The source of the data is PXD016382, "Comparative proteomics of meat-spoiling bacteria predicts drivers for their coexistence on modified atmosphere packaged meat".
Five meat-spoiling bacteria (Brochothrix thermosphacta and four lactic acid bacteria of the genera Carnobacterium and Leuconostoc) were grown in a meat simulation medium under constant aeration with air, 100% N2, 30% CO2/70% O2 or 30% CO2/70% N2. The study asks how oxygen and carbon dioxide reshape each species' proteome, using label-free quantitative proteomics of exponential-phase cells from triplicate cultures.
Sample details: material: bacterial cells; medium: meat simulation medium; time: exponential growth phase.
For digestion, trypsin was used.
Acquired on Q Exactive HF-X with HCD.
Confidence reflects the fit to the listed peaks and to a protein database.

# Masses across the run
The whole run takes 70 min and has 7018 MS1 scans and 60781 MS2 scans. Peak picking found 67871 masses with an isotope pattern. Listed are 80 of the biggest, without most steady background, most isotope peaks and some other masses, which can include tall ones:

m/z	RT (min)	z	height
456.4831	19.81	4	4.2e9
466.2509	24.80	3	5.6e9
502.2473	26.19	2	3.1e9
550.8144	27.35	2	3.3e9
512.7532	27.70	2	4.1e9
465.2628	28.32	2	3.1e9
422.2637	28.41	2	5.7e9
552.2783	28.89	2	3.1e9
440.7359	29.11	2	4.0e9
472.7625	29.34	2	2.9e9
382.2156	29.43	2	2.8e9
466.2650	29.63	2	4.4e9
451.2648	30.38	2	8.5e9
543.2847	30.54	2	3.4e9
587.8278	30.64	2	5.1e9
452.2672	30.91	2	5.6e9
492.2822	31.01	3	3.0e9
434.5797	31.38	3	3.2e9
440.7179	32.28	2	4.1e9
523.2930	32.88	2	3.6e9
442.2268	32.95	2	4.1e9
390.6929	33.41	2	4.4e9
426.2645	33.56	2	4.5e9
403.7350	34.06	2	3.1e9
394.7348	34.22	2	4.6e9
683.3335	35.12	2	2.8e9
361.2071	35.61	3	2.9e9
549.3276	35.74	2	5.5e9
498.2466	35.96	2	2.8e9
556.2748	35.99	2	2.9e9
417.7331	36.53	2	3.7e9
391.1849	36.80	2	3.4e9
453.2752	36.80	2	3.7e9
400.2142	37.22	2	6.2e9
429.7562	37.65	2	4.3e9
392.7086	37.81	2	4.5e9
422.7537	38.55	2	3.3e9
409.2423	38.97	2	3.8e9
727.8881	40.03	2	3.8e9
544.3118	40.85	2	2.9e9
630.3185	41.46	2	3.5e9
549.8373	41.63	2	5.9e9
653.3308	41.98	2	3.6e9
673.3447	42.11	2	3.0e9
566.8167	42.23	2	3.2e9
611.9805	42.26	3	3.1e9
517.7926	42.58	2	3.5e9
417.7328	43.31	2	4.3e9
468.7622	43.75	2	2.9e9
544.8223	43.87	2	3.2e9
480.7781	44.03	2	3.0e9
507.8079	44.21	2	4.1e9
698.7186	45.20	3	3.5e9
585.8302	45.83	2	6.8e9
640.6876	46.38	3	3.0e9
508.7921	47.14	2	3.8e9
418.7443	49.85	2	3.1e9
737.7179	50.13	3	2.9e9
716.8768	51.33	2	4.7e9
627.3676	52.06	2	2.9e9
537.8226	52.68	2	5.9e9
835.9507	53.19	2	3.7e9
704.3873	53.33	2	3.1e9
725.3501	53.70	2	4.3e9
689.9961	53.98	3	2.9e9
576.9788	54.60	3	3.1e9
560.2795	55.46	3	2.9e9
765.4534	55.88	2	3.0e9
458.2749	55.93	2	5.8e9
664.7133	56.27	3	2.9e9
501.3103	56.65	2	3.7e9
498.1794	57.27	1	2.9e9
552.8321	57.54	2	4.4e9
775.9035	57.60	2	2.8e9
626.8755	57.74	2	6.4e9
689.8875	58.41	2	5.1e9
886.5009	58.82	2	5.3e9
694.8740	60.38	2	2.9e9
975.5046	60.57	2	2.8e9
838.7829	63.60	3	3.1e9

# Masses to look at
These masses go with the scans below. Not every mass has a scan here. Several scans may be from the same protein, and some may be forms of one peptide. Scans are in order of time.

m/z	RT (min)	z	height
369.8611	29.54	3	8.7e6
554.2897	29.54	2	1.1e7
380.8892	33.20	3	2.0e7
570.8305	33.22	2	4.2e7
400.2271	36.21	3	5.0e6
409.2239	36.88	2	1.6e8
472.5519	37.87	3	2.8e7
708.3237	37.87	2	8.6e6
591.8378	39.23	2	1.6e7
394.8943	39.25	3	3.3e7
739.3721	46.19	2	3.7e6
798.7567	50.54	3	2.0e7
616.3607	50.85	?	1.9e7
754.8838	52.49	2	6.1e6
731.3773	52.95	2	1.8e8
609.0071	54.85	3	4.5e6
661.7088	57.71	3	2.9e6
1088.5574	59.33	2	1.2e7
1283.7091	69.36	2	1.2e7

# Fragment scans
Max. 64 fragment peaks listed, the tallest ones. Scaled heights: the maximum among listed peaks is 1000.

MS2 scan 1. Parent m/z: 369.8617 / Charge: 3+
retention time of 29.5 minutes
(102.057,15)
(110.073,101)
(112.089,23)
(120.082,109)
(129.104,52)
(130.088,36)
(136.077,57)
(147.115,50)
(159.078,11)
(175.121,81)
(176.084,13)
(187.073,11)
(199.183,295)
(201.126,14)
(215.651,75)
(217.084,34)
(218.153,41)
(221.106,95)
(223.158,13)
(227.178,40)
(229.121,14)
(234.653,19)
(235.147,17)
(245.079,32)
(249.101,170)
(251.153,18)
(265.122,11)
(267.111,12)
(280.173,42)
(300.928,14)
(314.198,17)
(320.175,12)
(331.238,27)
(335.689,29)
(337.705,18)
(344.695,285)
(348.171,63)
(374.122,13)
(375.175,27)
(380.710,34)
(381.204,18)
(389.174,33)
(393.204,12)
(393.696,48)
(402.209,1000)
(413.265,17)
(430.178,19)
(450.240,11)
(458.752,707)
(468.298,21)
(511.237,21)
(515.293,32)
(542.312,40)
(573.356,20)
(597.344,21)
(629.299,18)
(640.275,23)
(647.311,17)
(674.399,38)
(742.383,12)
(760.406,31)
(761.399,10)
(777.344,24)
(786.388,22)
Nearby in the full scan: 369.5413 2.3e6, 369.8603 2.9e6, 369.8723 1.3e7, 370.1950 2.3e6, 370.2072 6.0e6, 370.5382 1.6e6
Peaks accounted for:
m/z 147.115: y1 +K
m/z 218.153: y2 +A
m/z 331.238: y3 +I
m/z 468.298: y4 +H
m/z 234.653: y4 2+
m/z 597.344: y5 +E
m/z 760.406: y6 +Y
m/z 380.710: y6 2+
m/z 249.101: b2 +(pyro)-QH
m/z 348.171: b3 +V
m/z 511.237: b4 +Y
m/z 640.275: b5 +E
m/z 777.344: b6 +H
m/z 389.174: b6 2+
m/z 129.104: y1-H2O
m/z 130.088: y1-NH3
m/z 201.126: y2-NH3
m/z 221.106: a2
m/z 320.175: a3
m/z 430.178: internal YEH
m/z 102.057: immonium E
m/z 110.073: immonium H
m/z 136.077: immonium Y
Hits:
1) (pyro)-QHVYEHIAK, probability 0.99
Source protein: CBS domain-containing protein (KII88_09095, A0AB35G1G5)

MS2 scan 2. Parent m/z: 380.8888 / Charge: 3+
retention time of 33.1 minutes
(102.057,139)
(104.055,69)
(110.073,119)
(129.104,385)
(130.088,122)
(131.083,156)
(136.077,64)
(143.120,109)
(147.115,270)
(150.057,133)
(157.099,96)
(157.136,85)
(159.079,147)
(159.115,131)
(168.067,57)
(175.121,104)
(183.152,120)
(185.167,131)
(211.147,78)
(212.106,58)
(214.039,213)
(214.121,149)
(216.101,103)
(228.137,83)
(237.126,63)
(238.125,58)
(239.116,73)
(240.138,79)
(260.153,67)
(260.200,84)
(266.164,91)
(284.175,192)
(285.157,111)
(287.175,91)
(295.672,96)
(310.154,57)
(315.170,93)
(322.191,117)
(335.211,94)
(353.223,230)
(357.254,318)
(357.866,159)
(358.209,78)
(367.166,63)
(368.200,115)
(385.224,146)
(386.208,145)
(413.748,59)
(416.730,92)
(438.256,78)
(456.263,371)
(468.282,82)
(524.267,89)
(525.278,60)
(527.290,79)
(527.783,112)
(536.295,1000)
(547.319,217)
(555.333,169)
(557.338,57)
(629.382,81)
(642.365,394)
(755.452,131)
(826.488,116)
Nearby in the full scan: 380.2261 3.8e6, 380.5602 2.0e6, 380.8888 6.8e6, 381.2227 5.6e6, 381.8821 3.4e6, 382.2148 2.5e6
Peaks accounted for:
m/z 147.115: y1 +K
m/z 284.175: y2 +H
m/z 385.224: y3 +T
m/z 456.263: y4 +A
m/z 555.333: y5 +V
m/z 642.365: y6 +S
m/z 755.452: y7 +L
m/z 826.488: y8 +A
m/z 413.748: y8 2+
m/z 159.079: b2 +TG
m/z 216.101: b3 +G
m/z 315.170: b4 +V
m/z 386.208: b5 +A
m/z 129.104: y1-H2O
m/z 130.088: y1-NH3
m/z 266.164: y2-H2O
m/z 438.256: y4-H2O
m/z 368.200: b5-H2O
m/z 131.083: a2
m/z 287.175: a4
m/z 214.121: internal GGV
m/z 228.137: internal GVA
m/z 285.157: internal GGVA
m/z 310.154: internal ATH
m/z 110.073: immonium H
Hits:
1) TGGVALSVATHK, probability 0.99
Source protein: CBS domain-containing protein (KII88_09095, A0AB35G1G5)

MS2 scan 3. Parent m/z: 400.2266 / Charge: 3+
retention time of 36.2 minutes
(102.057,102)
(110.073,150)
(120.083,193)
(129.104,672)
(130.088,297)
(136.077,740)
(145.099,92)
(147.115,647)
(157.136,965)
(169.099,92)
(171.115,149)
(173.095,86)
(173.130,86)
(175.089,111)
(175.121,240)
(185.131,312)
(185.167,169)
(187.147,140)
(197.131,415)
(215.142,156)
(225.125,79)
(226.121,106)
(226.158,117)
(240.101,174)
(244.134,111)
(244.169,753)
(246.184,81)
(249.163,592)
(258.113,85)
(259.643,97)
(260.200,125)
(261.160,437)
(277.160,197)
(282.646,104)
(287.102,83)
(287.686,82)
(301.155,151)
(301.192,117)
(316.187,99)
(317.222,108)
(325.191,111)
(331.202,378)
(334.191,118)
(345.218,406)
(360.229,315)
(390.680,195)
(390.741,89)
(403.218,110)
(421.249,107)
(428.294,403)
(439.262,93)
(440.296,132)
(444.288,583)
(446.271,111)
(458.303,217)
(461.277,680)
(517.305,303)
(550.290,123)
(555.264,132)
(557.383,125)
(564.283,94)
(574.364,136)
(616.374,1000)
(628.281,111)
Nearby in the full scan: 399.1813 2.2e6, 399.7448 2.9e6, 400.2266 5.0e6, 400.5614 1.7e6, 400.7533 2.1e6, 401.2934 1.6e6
Peaks accounted for:
m/z 147.115: y1 +K
m/z 244.169: y2 +P
m/z 345.218: y3 +T
m/z 458.303: y4 +I
m/z 628.281: b5
m/z 129.104: y1-H2O
m/z 130.088: y1-NH3
m/z 226.158: y2-H2O
m/z 440.296: y4-H2O
m/z 197.131: b2-CH4SO
m/z 334.191: b3-CH4SO
m/z 564.283: b5-CH4SO
m/z 102.057: immonium E
m/z 110.073: immonium H
Hits:
1) M(ox)LHETLITPK, probability 0.99
Source protein: CBS domain-containing protein (KII88_09095, A0AB35G1G5)

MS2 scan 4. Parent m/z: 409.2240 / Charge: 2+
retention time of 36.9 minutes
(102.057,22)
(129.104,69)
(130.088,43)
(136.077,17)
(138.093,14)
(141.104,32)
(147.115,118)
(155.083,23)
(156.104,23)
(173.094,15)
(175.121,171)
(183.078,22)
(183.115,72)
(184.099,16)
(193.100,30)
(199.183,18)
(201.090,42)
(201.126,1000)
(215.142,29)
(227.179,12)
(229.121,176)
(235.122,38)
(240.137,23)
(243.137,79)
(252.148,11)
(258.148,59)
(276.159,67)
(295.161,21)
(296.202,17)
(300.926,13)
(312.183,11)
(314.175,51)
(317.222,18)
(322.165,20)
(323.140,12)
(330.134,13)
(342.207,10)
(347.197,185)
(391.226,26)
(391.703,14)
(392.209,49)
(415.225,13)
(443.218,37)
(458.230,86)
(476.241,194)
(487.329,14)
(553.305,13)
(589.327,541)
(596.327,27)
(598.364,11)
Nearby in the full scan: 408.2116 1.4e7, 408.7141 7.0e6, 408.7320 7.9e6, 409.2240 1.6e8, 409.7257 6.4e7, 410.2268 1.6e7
Peaks accounted for:
m/z 147.115: y1 +K
m/z 276.159: y2 +E
m/z 347.197: y3 +A
m/z 476.241: y4 +E
m/z 589.327: y5 +L
m/z 229.121: b2 +DL
m/z 342.207: b3 +L
m/z 129.104: y1-H2O
m/z 130.088: y1-NH3
m/z 258.148: y2-H2O
m/z 458.230: y4-H2O
m/z 201.126: a2
m/z 173.094: internal EA-CO
m/z 183.078: internal EA-H2O
m/z 199.183: internal LL-CO
m/z 201.090: internal EA
m/z 215.142: internal LE-CO
m/z 227.179: internal LL
m/z 243.137: internal LE
m/z 314.175: internal LEA
m/z 330.134: internal EAE
m/z 443.218: internal LEAE
m/z 102.057: immonium E
Hits:
1) DLLEAEK, probability 0.80
2) anything else, probability 0.20
Source protein: Large-conductance mechanosensitive channel (mscL, A0A9Q3SWU8), if the peptide is right

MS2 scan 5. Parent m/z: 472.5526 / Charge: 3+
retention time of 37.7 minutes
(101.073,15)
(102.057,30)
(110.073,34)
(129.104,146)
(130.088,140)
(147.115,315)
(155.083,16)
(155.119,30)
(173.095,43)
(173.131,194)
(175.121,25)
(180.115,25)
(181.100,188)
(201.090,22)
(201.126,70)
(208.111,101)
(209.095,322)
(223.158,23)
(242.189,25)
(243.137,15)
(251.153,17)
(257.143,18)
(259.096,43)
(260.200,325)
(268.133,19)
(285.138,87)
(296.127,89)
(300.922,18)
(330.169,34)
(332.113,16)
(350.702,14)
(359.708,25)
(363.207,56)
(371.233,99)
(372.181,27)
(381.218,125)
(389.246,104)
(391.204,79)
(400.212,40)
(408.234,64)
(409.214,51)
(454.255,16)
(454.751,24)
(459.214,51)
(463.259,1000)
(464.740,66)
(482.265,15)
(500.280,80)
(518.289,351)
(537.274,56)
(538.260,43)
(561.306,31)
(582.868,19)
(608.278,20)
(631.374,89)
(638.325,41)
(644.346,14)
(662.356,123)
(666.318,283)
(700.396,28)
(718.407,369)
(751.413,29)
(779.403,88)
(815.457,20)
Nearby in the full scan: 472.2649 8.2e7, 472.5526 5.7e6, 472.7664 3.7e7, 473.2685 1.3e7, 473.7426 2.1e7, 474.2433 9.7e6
Peaks accounted for:
m/z 175.121: y1 +R
m/z 608.278: y10 2+
m/z 201.090: b2 +AE
m/z 173.095: a2
m/z 110.073: immonium H
Hits:
1) AETDDVNHMLDR, probability 0.60
2) anything else, probability 0.40
Source protein: Peptidyl-tRNA hydrolase (pth, A0AB35G1N0), if the peptide is right

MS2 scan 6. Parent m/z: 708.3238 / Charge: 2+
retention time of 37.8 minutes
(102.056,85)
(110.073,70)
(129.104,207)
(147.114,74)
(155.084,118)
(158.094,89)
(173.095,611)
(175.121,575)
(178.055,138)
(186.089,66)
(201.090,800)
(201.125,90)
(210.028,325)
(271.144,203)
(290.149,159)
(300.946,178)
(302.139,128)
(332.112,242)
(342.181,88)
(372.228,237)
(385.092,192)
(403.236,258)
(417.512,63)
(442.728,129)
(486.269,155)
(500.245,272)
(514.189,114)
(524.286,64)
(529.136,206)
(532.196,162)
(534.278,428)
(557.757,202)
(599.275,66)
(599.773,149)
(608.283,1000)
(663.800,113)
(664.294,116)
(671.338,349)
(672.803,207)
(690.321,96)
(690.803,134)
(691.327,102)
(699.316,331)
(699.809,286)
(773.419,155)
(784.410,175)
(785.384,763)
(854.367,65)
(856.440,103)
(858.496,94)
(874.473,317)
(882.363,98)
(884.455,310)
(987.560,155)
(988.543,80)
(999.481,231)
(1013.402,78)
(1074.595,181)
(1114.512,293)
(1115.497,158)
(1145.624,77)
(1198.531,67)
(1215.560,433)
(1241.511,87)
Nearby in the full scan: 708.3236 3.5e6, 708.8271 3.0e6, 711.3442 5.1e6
Peaks accounted for:
m/z 175.121: y1 +R
m/z 290.149: y2 +D
m/z 403.236: y3 +L
m/z 534.278: y4 +M
m/z 671.338: y5 +H
m/z 785.384: y6 +N
m/z 884.455: y7 +V
m/z 442.728: y7 2+
m/z 999.481: y8 +D
m/z 500.245: y8 2+
m/z 1114.512: y9 +D
m/z 557.757: y9 2+
m/z 1215.560: y10 +T
m/z 608.283: y10 2+
m/z 672.803: y11 2+ +E
m/z 201.090: b2 +AE
m/z 302.139: b3 +T
m/z 532.196: b5 +DD
m/z 882.363: b8 +VNH
m/z 158.094: y1-NH3
m/z 1198.531: y10-NH3
m/z 599.275: y10-H2O 2+
m/z 599.773: y10-NH3 2+
m/z 663.800: y11-H2O 2+
m/z 664.294: y11-NH3 2+
m/z 514.189: b5-H2O
m/z 173.095: a2
m/z 699.316: p-H2O 2+
m/z 699.809: p-NH3 2+
m/z 332.112: internal TDD
m/z 102.056: immonium E
m/z 110.073: immonium H
Hits:
1) AETDDVNHMLDR, probability 0.99
Source protein: Peptidyl-tRNA hydrolase (pth, A0AB35G1N0)
Probably mixed in: GVNASLTSTVNPQK, 2+, precursor 708.39. Ions: y1 147.114, b3 271.144, b4 342.181, y3 372.228, y8 874.473, y9 987.560, y10 1074.595, y11 1145.624

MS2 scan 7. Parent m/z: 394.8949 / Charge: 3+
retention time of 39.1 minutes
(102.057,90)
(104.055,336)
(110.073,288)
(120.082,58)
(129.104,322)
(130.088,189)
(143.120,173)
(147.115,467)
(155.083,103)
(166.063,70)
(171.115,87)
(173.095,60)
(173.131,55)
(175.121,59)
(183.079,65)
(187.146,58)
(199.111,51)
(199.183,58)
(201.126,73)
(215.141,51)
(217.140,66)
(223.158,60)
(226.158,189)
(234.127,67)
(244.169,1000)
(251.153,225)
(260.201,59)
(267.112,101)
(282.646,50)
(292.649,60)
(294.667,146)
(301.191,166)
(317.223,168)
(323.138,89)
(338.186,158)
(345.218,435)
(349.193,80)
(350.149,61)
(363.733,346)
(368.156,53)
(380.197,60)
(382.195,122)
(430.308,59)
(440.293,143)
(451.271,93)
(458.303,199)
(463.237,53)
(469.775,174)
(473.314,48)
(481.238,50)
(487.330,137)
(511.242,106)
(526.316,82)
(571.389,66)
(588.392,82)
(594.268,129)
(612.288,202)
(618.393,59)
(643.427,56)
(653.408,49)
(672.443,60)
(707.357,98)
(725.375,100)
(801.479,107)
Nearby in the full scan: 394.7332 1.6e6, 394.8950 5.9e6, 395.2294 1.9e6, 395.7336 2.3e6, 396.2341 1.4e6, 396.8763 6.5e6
Compared with scan 3, the neutral mass is about 16.00 Da lighter. The peaks in common include scan 3's y1, y2, y3 and y4. Moved by the same mass: that scan's b5 to 612.288.
Peaks accounted for:
m/z 147.115: y1 +K
m/z 244.169: y2 +P
m/z 345.218: y3 +T
m/z 458.303: y4 +I
m/z 571.389: y5 +L
m/z 672.443: y6 +T
m/z 801.479: y7 +E
m/z 469.775: y8 2+ +H
m/z 526.316: y9 2+ +L
m/z 382.195: b3 +MLH
m/z 511.242: b4 +E
m/z 612.288: b5 +T
m/z 725.375: b6 +L
m/z 129.104: y1-H2O
m/z 130.088: y1-NH3
m/z 226.158: y2-H2O
m/z 440.293: y4-H2O
m/z 707.357: b6-H2O
m/z 217.140: a2
m/z 171.115: internal TP-CO
m/z 187.146: internal TL-CO
m/z 199.111: internal TP
m/z 215.141: internal TL
m/z 223.158: internal LH-CO
m/z 251.153: internal LH
m/z 267.112: internal HE
m/z 380.197: internal LHE
m/z 102.057: immonium E
m/z 104.055: immonium M
m/z 110.073: immonium H
Hits:
1) MLHETLITPK, probability 0.99
Source protein: CBS domain-containing protein (KII88_09095, A0AB35G1G5)

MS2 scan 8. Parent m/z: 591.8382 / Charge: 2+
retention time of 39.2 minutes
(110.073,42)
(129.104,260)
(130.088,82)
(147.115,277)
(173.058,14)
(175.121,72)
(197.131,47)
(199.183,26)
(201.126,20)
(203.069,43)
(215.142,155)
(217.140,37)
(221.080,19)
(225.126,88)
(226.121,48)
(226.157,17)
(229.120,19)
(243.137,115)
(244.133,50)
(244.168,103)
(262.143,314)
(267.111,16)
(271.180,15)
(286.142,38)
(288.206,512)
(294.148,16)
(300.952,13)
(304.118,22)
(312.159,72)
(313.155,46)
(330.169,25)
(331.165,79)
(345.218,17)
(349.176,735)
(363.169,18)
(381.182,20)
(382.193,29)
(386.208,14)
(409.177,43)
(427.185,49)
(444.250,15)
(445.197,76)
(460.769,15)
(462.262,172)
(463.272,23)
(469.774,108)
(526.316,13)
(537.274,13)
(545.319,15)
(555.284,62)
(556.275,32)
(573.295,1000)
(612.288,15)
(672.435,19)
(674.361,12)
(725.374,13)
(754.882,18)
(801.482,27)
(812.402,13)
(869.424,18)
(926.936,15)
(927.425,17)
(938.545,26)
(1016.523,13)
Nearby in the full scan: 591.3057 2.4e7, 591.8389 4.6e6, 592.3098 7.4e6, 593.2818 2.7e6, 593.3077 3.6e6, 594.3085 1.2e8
Same neutral mass as scan 7, at another charge and at about the same time. Shared peaks include scan 7's b6, y1, y2, y3, y6, y7, y8 2+ and y9 2+.
Peaks accounted for:
m/z 147.115: y1 +K
m/z 244.168: y2 +P
m/z 345.218: y3 +T
m/z 672.435: y6 +TLI
m/z 801.482: y7 +E
m/z 938.545: y8 +H
m/z 469.774: y8 2+
m/z 526.316: y9 2+ +L
m/z 382.193: b3 +MLH
m/z 612.288: b5 +ET
m/z 725.374: b6 +L
m/z 129.104: y1-H2O
m/z 130.088: y1-NH3
m/z 226.157: y2-H2O
m/z 460.769: y8-H2O 2+
m/z 217.140: a2
m/z 110.073: immonium H
Hits:
1) MLHETLITPK, probability 0.99
Source protein: CBS domain-containing protein (KII88_09095, A0AB35G1G5)

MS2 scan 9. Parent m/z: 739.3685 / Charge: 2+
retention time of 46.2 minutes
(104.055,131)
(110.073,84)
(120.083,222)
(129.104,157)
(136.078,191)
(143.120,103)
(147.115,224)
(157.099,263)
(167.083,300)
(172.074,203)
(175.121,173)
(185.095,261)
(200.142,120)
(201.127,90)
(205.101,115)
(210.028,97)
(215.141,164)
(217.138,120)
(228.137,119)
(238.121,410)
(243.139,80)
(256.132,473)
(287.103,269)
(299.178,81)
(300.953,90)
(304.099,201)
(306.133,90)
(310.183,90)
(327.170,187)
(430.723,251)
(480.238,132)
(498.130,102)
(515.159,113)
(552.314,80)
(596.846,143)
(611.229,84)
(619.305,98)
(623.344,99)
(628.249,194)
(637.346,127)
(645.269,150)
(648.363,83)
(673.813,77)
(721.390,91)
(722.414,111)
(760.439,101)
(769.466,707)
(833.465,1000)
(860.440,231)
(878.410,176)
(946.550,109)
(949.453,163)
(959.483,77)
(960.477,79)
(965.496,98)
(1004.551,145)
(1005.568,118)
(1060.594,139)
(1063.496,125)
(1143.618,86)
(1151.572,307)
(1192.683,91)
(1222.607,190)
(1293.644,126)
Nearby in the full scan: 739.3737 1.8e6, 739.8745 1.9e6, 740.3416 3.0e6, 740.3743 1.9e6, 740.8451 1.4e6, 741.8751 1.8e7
Peaks accounted for:
m/z 175.121: y1 +R
m/z 637.346: y5
m/z 833.465: y7 +PV
m/z 946.550: y8 +L
m/z 1060.594: y9 +N
m/z 172.074: b2 +NG
m/z 287.103: b3 +D
m/z 645.269: b6 +MNL
m/z 769.466: y7-CH4SO
m/z 515.159: b5-NH3
m/z 628.249: b6-NH3
m/z 304.099: internal GDM
m/z 104.055: immonium M
Hits:
1) NGDMNLPVTTIM(ox)R, probability 0.99
Source protein: CBS domain-containing protein (KII88_09095, A0AB35G1G5)

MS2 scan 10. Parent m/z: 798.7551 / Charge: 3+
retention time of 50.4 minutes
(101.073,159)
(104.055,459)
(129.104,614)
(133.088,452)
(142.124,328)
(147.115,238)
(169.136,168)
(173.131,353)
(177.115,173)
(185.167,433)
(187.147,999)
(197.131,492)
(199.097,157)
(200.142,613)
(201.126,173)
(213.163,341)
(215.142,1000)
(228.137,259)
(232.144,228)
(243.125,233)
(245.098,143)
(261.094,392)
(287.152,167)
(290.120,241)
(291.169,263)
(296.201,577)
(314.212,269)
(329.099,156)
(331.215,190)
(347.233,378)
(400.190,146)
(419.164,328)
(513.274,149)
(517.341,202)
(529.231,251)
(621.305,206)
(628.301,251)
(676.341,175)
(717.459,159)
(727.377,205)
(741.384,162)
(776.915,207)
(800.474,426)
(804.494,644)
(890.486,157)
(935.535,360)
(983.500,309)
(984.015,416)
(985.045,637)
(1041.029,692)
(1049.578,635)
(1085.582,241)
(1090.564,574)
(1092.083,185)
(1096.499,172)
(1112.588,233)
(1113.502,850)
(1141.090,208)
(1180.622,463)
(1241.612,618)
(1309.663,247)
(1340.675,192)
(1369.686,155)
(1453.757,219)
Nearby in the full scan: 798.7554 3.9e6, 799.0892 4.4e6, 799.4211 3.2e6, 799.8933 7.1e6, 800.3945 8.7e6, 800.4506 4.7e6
Peaks accounted for:
m/z 147.115: y1 +K
m/z 291.169: y3 +SG
m/z 1113.502: y10
m/z 1241.612: y11 +K
m/z 621.305: y11 2+
m/z 1340.675: y12 +V
m/z 1453.757: y13 +L
m/z 727.377: y13 2+
m/z 776.915: y14 2+ +V
m/z 890.486: y16 2+ +QV
m/z 1041.029: y19 2+ +DGE
m/z 1090.564: y20 2+ +V
m/z 1141.090: y21 2+ +T
m/z 215.142: b2 +LT
m/z 314.212: b3 +V
m/z 129.104: y1-H2O
m/z 197.131: b2-H2O
m/z 296.201: b3-H2O
m/z 187.147: a2
m/z 101.073: immonium Q
m/z 104.055: immonium M
Hits:
1) LTVDGEQVVLVKPTTYMNDSGK, probability 0.99
Source protein: Peptidyl-tRNA hydrolase (pth, A0AB35G1N0)

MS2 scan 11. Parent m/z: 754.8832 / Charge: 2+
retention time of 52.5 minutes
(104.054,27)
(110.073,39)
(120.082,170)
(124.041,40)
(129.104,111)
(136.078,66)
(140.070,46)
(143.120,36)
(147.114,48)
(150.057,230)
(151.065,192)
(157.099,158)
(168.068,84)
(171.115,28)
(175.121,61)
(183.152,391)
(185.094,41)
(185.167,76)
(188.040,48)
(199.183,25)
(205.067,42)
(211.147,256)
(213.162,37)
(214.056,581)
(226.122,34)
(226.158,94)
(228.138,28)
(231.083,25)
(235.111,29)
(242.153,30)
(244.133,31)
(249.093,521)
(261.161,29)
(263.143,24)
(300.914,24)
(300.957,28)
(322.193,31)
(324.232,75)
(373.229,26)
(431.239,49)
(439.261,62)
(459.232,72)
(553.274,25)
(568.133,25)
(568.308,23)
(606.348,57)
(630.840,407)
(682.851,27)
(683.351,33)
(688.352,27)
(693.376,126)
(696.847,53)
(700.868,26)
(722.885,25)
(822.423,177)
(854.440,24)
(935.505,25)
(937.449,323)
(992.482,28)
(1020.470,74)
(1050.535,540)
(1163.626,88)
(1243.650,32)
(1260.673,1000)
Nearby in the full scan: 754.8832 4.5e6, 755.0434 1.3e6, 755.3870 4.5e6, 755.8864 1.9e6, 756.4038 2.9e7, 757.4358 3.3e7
Peaks accounted for:
m/z 175.121: y1 +R
m/z 322.193: y2 +F
m/z 606.348: y5 +GNL
m/z 693.376: y6 +S
m/z 822.423: y7 +E
m/z 937.449: y8 +D
m/z 1050.535: y9 +L
m/z 1163.626: y10 +I
m/z 1260.673: y11 +P
m/z 630.840: y11 2+
m/z 249.093: b2 +TM(ox)
m/z 459.232: b4 +PI
m/z 1243.650: y11-NH3
m/z 185.094: b2-CH4SO
m/z 231.083: b2-H2O
m/z 431.239: a4
m/z 722.885: p-CH4SO 2+
m/z 183.152: internal PI-CO
m/z 211.147: internal PI
m/z 228.138: internal NL
m/z 261.161: internal LF
m/z 324.232: internal PIL
m/z 439.261: internal PILD
m/z 568.308: internal PILDE
m/z 104.054: immonium M
m/z 120.082: immonium F
Hits:
1) TM(ox)PILDESGNLFR, probability 0.99
Source protein: CBS domain-containing protein (KII88_09095, A0AB35G1G5)

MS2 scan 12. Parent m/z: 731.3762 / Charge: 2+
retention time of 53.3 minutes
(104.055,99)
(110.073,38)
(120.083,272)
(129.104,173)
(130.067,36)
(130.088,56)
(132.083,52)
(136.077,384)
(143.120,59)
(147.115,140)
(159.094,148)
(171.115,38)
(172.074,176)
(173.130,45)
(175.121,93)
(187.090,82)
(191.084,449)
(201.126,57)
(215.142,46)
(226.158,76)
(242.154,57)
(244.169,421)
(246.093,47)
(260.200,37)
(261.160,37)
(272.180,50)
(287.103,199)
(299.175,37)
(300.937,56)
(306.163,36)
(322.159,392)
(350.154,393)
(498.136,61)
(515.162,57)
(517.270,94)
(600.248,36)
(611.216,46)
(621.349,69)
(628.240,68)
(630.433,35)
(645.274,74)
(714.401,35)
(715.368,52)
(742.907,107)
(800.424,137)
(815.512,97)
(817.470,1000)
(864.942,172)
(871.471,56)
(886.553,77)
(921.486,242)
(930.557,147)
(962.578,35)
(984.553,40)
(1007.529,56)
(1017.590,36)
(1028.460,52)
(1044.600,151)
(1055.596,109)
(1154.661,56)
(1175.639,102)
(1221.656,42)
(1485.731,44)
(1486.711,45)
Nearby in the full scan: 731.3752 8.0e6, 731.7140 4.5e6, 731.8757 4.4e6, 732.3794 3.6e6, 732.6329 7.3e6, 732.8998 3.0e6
Compared with scan 9, this peptide measures about 15.98 Da lighter. Shared peaks include scan 9's b2, b3, b6 and y1. Moved by the same mass: scan 9's y5 to 621.349, y7 to 817.470, y8 to 930.557, y9 to 1044.600.
Peaks accounted for:
m/z 175.121: y1 +R
m/z 306.163: y2 +M
m/z 621.349: y5 +TTI
m/z 817.470: y7 +PV
m/z 930.557: y8 +L
m/z 1044.600: y9 +N
m/z 1175.639: y10 +M
m/z 172.074: b2 +NG
m/z 287.103: b3 +D
m/z 645.274: b6 +MNL
m/z 515.162: b5-NH3
m/z 104.055: immonium M
Hits:
1) NGDMNLPVTTIMR, probability 0.99
Source protein: CBS domain-containing protein (KII88_09095, A0AB35G1G5)

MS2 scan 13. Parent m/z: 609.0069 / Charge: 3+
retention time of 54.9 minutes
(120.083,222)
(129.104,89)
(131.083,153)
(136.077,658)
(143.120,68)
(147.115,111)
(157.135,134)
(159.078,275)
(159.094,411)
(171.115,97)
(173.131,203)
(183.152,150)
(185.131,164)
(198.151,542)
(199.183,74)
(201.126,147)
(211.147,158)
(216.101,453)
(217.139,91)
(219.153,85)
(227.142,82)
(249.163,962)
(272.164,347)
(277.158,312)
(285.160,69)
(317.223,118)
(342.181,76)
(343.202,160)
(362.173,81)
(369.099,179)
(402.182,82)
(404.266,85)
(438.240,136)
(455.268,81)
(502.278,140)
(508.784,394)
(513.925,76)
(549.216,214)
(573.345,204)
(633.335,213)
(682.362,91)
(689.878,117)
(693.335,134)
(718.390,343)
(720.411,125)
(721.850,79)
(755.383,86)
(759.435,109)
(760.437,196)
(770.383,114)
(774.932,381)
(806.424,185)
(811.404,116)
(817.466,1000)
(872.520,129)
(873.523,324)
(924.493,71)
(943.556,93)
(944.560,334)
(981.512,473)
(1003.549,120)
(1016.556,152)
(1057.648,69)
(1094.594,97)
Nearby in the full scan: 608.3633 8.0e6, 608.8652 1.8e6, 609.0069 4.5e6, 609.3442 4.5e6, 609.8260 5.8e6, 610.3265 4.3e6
Peaks accounted for:
m/z 404.266: y3 +KTR
m/z 682.362: y5 +YD
m/z 811.404: y6 +E
m/z 924.493: y7 +L
m/z 981.512: y8 +G
m/z 1094.594: y9 +I
m/z 633.335: y11 2+ +GN
m/z 689.878: y12 2+ +L
m/z 718.390: y13 2+ +G
m/z 774.932: y14 2+ +I
m/z 277.158: b2 +YI
m/z 249.163: a2
m/z 285.160: internal LGN
m/z 342.181: internal GLGN
m/z 136.077: immonium Y
Hits:
1) YIIGLGNIGLEYDKTR, probability 0.99
Source protein: Peptidyl-tRNA hydrolase (pth, A0AB35G1N0)
Probably mixed in: SALALDDIVAVK, 2+, precursor 607.86. Ions: y1 147.115, b2 159.078, b3 272.164, y3 317.223, b4 343.202, y7 759.435, y8 872.520, y9 943.556

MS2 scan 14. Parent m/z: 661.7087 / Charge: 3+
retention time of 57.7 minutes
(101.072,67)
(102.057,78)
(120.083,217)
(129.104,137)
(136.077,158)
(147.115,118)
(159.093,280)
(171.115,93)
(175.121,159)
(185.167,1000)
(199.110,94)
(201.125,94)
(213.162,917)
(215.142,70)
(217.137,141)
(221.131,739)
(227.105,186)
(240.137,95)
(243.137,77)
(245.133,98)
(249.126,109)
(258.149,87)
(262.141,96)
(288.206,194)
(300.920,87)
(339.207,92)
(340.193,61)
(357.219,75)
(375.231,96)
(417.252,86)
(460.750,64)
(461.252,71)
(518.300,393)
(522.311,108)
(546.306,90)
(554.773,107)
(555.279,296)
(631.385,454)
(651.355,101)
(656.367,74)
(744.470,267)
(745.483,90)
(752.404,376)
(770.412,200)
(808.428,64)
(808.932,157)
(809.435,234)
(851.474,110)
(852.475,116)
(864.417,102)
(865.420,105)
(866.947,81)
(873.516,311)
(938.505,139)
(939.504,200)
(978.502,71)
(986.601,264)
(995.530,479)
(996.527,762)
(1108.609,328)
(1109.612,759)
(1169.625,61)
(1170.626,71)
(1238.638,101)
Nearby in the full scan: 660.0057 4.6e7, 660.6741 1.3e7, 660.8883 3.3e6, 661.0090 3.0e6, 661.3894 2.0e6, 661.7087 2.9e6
Peaks accounted for:
m/z 175.121: y1 +R
m/z 288.206: y2 +I
m/z 417.252: y3 +E
m/z 518.300: y4 +T
m/z 631.385: y5 +L
m/z 744.470: y6 +I
m/z 873.516: y7 +E
m/z 986.601: y8 +L
m/z 258.149: b2 +EK
m/z 656.367: b6
m/z 770.412: b7 +N
m/z 1238.638: b11
m/z 240.137: b2-H2O
m/z 752.404: b7-H2O
m/z 978.502: b9-H2O
m/z 102.057: a1
m/z 340.193: internal PEL
Hits:
1) EKAVEVNPELEILTEIR picked at isotope +1, probability 0.95
2) EKVAEVNPELEILTEIR picked at isotope +1, probability 0.05
Source protein: Large-conductance mechanosensitive channel (mscL, A0A9Q3SWU8)

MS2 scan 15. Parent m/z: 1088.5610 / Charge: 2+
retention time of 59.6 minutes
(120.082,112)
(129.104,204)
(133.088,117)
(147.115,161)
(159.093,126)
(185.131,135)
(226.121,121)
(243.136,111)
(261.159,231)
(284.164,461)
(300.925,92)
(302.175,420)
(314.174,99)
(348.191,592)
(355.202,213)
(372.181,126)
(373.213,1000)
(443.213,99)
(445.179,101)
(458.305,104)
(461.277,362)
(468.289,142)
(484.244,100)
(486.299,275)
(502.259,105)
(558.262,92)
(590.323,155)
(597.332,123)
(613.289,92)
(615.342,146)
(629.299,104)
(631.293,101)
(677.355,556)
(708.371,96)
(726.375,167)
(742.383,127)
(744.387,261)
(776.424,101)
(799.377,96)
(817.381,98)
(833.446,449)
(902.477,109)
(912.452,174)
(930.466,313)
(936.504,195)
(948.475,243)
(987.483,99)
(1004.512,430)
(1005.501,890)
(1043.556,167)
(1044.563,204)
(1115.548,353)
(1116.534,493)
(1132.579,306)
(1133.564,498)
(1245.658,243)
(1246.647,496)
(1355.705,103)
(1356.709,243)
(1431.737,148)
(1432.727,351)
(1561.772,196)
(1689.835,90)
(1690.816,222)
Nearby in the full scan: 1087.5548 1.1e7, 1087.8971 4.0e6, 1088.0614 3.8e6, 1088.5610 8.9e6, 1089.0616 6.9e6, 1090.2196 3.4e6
Peaks accounted for:
m/z 147.115: y1 +K
m/z 261.159: y2 +N
m/z 348.191: y3 +S
m/z 461.277: y4 +L
m/z 590.323: y5 +E
m/z 677.355: y6 +S
m/z 776.424: y7 +V
m/z 833.446: y8 +G
m/z 948.475: y9 +N(deam)
m/z 1005.501: y10 +G
m/z 1133.564: y11 +Q
m/z 1246.647: y12 +I
m/z 1432.727: y13 +W
m/z 1561.772: y14 +E
m/z 1690.816: y15 +E
m/z 302.175: b3 +STL
m/z 373.213: b4 +A
m/z 486.299: b5 +I
m/z 615.342: b6 +E
m/z 744.387: b7 +E
m/z 930.466: b8 +W
m/z 1043.556: b9 +I
m/z 129.104: y1-H2O
m/z 987.483: y10-H2O
m/z 1115.548: y11-H2O
m/z 1116.534: y11-NH3
m/z 284.164: b3-H2O
m/z 355.202: b4-H2O
m/z 468.289: b5-H2O
m/z 597.332: b6-H2O
m/z 726.375: b7-H2O
m/z 912.452: b8-H2O
m/z 458.305: a5
m/z 902.477: a8
m/z 185.131: internal LA
m/z 243.136: internal IE
m/z 314.174: internal AIE
m/z 372.181: internal IEE
m/z 445.179: internal EEW
m/z 558.262: internal IEEW
m/z 159.093: immonium W
m/z 1044.563: b9 13C
Hits:
1) STLAIEEWIQGN(deam)GVSELSNK, probability 0.99
Source protein: Peptidyl-tRNA hydrolase (pth, A0AB35G1N0)

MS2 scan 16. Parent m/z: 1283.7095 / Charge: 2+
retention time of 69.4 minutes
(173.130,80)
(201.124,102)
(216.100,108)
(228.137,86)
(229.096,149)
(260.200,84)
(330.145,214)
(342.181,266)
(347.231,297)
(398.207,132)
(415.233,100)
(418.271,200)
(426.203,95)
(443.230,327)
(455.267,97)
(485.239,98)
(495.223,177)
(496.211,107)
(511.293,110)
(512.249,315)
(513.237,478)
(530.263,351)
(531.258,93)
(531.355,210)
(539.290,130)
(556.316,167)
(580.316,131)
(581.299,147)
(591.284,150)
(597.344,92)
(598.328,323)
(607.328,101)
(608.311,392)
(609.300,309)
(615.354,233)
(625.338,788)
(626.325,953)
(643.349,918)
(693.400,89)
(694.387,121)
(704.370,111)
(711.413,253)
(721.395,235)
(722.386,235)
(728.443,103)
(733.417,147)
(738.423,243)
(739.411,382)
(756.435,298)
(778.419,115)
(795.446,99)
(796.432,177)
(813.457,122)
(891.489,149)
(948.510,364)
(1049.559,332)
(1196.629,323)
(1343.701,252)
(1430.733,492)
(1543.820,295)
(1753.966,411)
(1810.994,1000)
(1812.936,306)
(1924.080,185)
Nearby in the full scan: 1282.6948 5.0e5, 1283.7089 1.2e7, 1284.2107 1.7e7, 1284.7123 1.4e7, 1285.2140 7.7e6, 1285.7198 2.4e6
Peaks accounted for:
m/z 260.200: y2 +LK
m/z 347.231: y3 +S
m/z 418.271: y4 +A
m/z 531.355: y5 +L
m/z 733.417: y7 +SD
m/z 891.489: y9 +GT
m/z 948.510: y10 +G
m/z 1049.559: y11 +T
m/z 1196.629: y12 +F
m/z 1343.701: y13 +F
m/z 1430.733: y14 +S
m/z 1543.820: y15 +L
m/z 1753.966: y17 +PI
m/z 1810.994: y18 +G
m/z 1924.080: y19 +I
m/z 201.124: b2 +SL
m/z 530.263: b5 +TNN
m/z 643.349: b6 +L
m/z 756.435: b7 +I
m/z 813.457: b8 +G
m/z 398.207: b4-H2O
m/z 512.249: b5-H2O
m/z 513.237: b5-NH3
m/z 625.338: b6-H2O
m/z 626.325: b6-NH3
m/z 738.423: b7-H2O
m/z 739.411: b7-NH3
m/z 795.446: b8-H2O
m/z 796.432: b8-NH3
m/z 173.130: a2
m/z 615.354: a6
m/z 728.443: a7
m/z 216.100: internal TN
m/z 228.137: internal NL
m/z 229.096: internal NN
m/z 330.145: internal TNN
m/z 342.181: internal NNL
m/z 443.230: internal LTNN
m/z 455.267: internal NNLI
Hits:
1) SLTNNLIGPILSFFTGGTSDLASLK, probability 0.99
Source protein: Large-conductance mechanosensitive channel (mscL, A0A9Q3SWU8)

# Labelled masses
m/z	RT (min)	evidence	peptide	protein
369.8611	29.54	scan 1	(pyro)-QHVYEHIAK	CBS domain-containing protein (A0AB35G1G5)
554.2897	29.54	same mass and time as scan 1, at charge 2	(pyro)-QHVYEHIAK	CBS domain-containing protein (A0AB35G1G5)
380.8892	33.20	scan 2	TGGVALSVATHK	CBS domain-containing protein (A0AB35G1G5)
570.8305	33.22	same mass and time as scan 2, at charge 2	TGGVALSVATHK	CBS domain-containing protein (A0AB35G1G5)
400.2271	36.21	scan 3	M(ox)LHETLITPK	CBS domain-containing protein (A0AB35G1G5)
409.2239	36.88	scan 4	DLLEAEK (uncertain)	mscL, if the peptide is right
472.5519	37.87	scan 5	AETDDVNHMLDR (uncertain)	pth, if the peptide is right
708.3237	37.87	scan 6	AETDDVNHMLDR	pth
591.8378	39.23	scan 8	MLHETLITPK	CBS domain-containing protein (A0AB35G1G5)
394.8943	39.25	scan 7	MLHETLITPK	CBS domain-containing protein (A0AB35G1G5)
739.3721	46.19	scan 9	NGDMNLPVTTIM(ox)R	CBS domain-containing protein (A0AB35G1G5)
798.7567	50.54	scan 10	LTVDGEQVVLVKPTTYMNDSGK	pth
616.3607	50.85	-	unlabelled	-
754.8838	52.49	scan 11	TM(ox)PILDESGNLFR	CBS domain-containing protein (A0AB35G1G5)
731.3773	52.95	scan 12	NGDMNLPVTTIMR	CBS domain-containing protein (A0AB35G1G5)
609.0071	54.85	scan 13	YIIGLGNIGLEYDKTR	pth
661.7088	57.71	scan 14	EKAVEVNPELEILTEIR picked at isotope +1	mscL
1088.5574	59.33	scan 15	STLAIEEWIQGN(deam)GVSELSNK	pth
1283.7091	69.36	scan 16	SLTNNLIGPILSFFTGGTSDLASLK	mscL

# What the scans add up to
- Scans 1, 2, 3, 7, 8, 9, 11 and 12: 5 peptides of CBS domain-containing protein (KII88_09095, A0AB35G1G5). These scans cover residues 1-10, 39-51, 57-78 and 133-144 of its 214 residues.
- Scans 6, 10, 13 and 15: 4 peptides of Peptidyl-tRNA hydrolase (pth, A0AB35G1N0). These scans cover residues 3-18, 49-70 and 155-186 of its 189 residues. Scan 5 may belong here too.
- Scans 14 and 16: 2 peptides of Large-conductance mechanosensitive channel (mscL, A0A9Q3SWU8). These scans cover residues 33-57 and 101-117 of its 126 residues. Scan 4 may belong here too.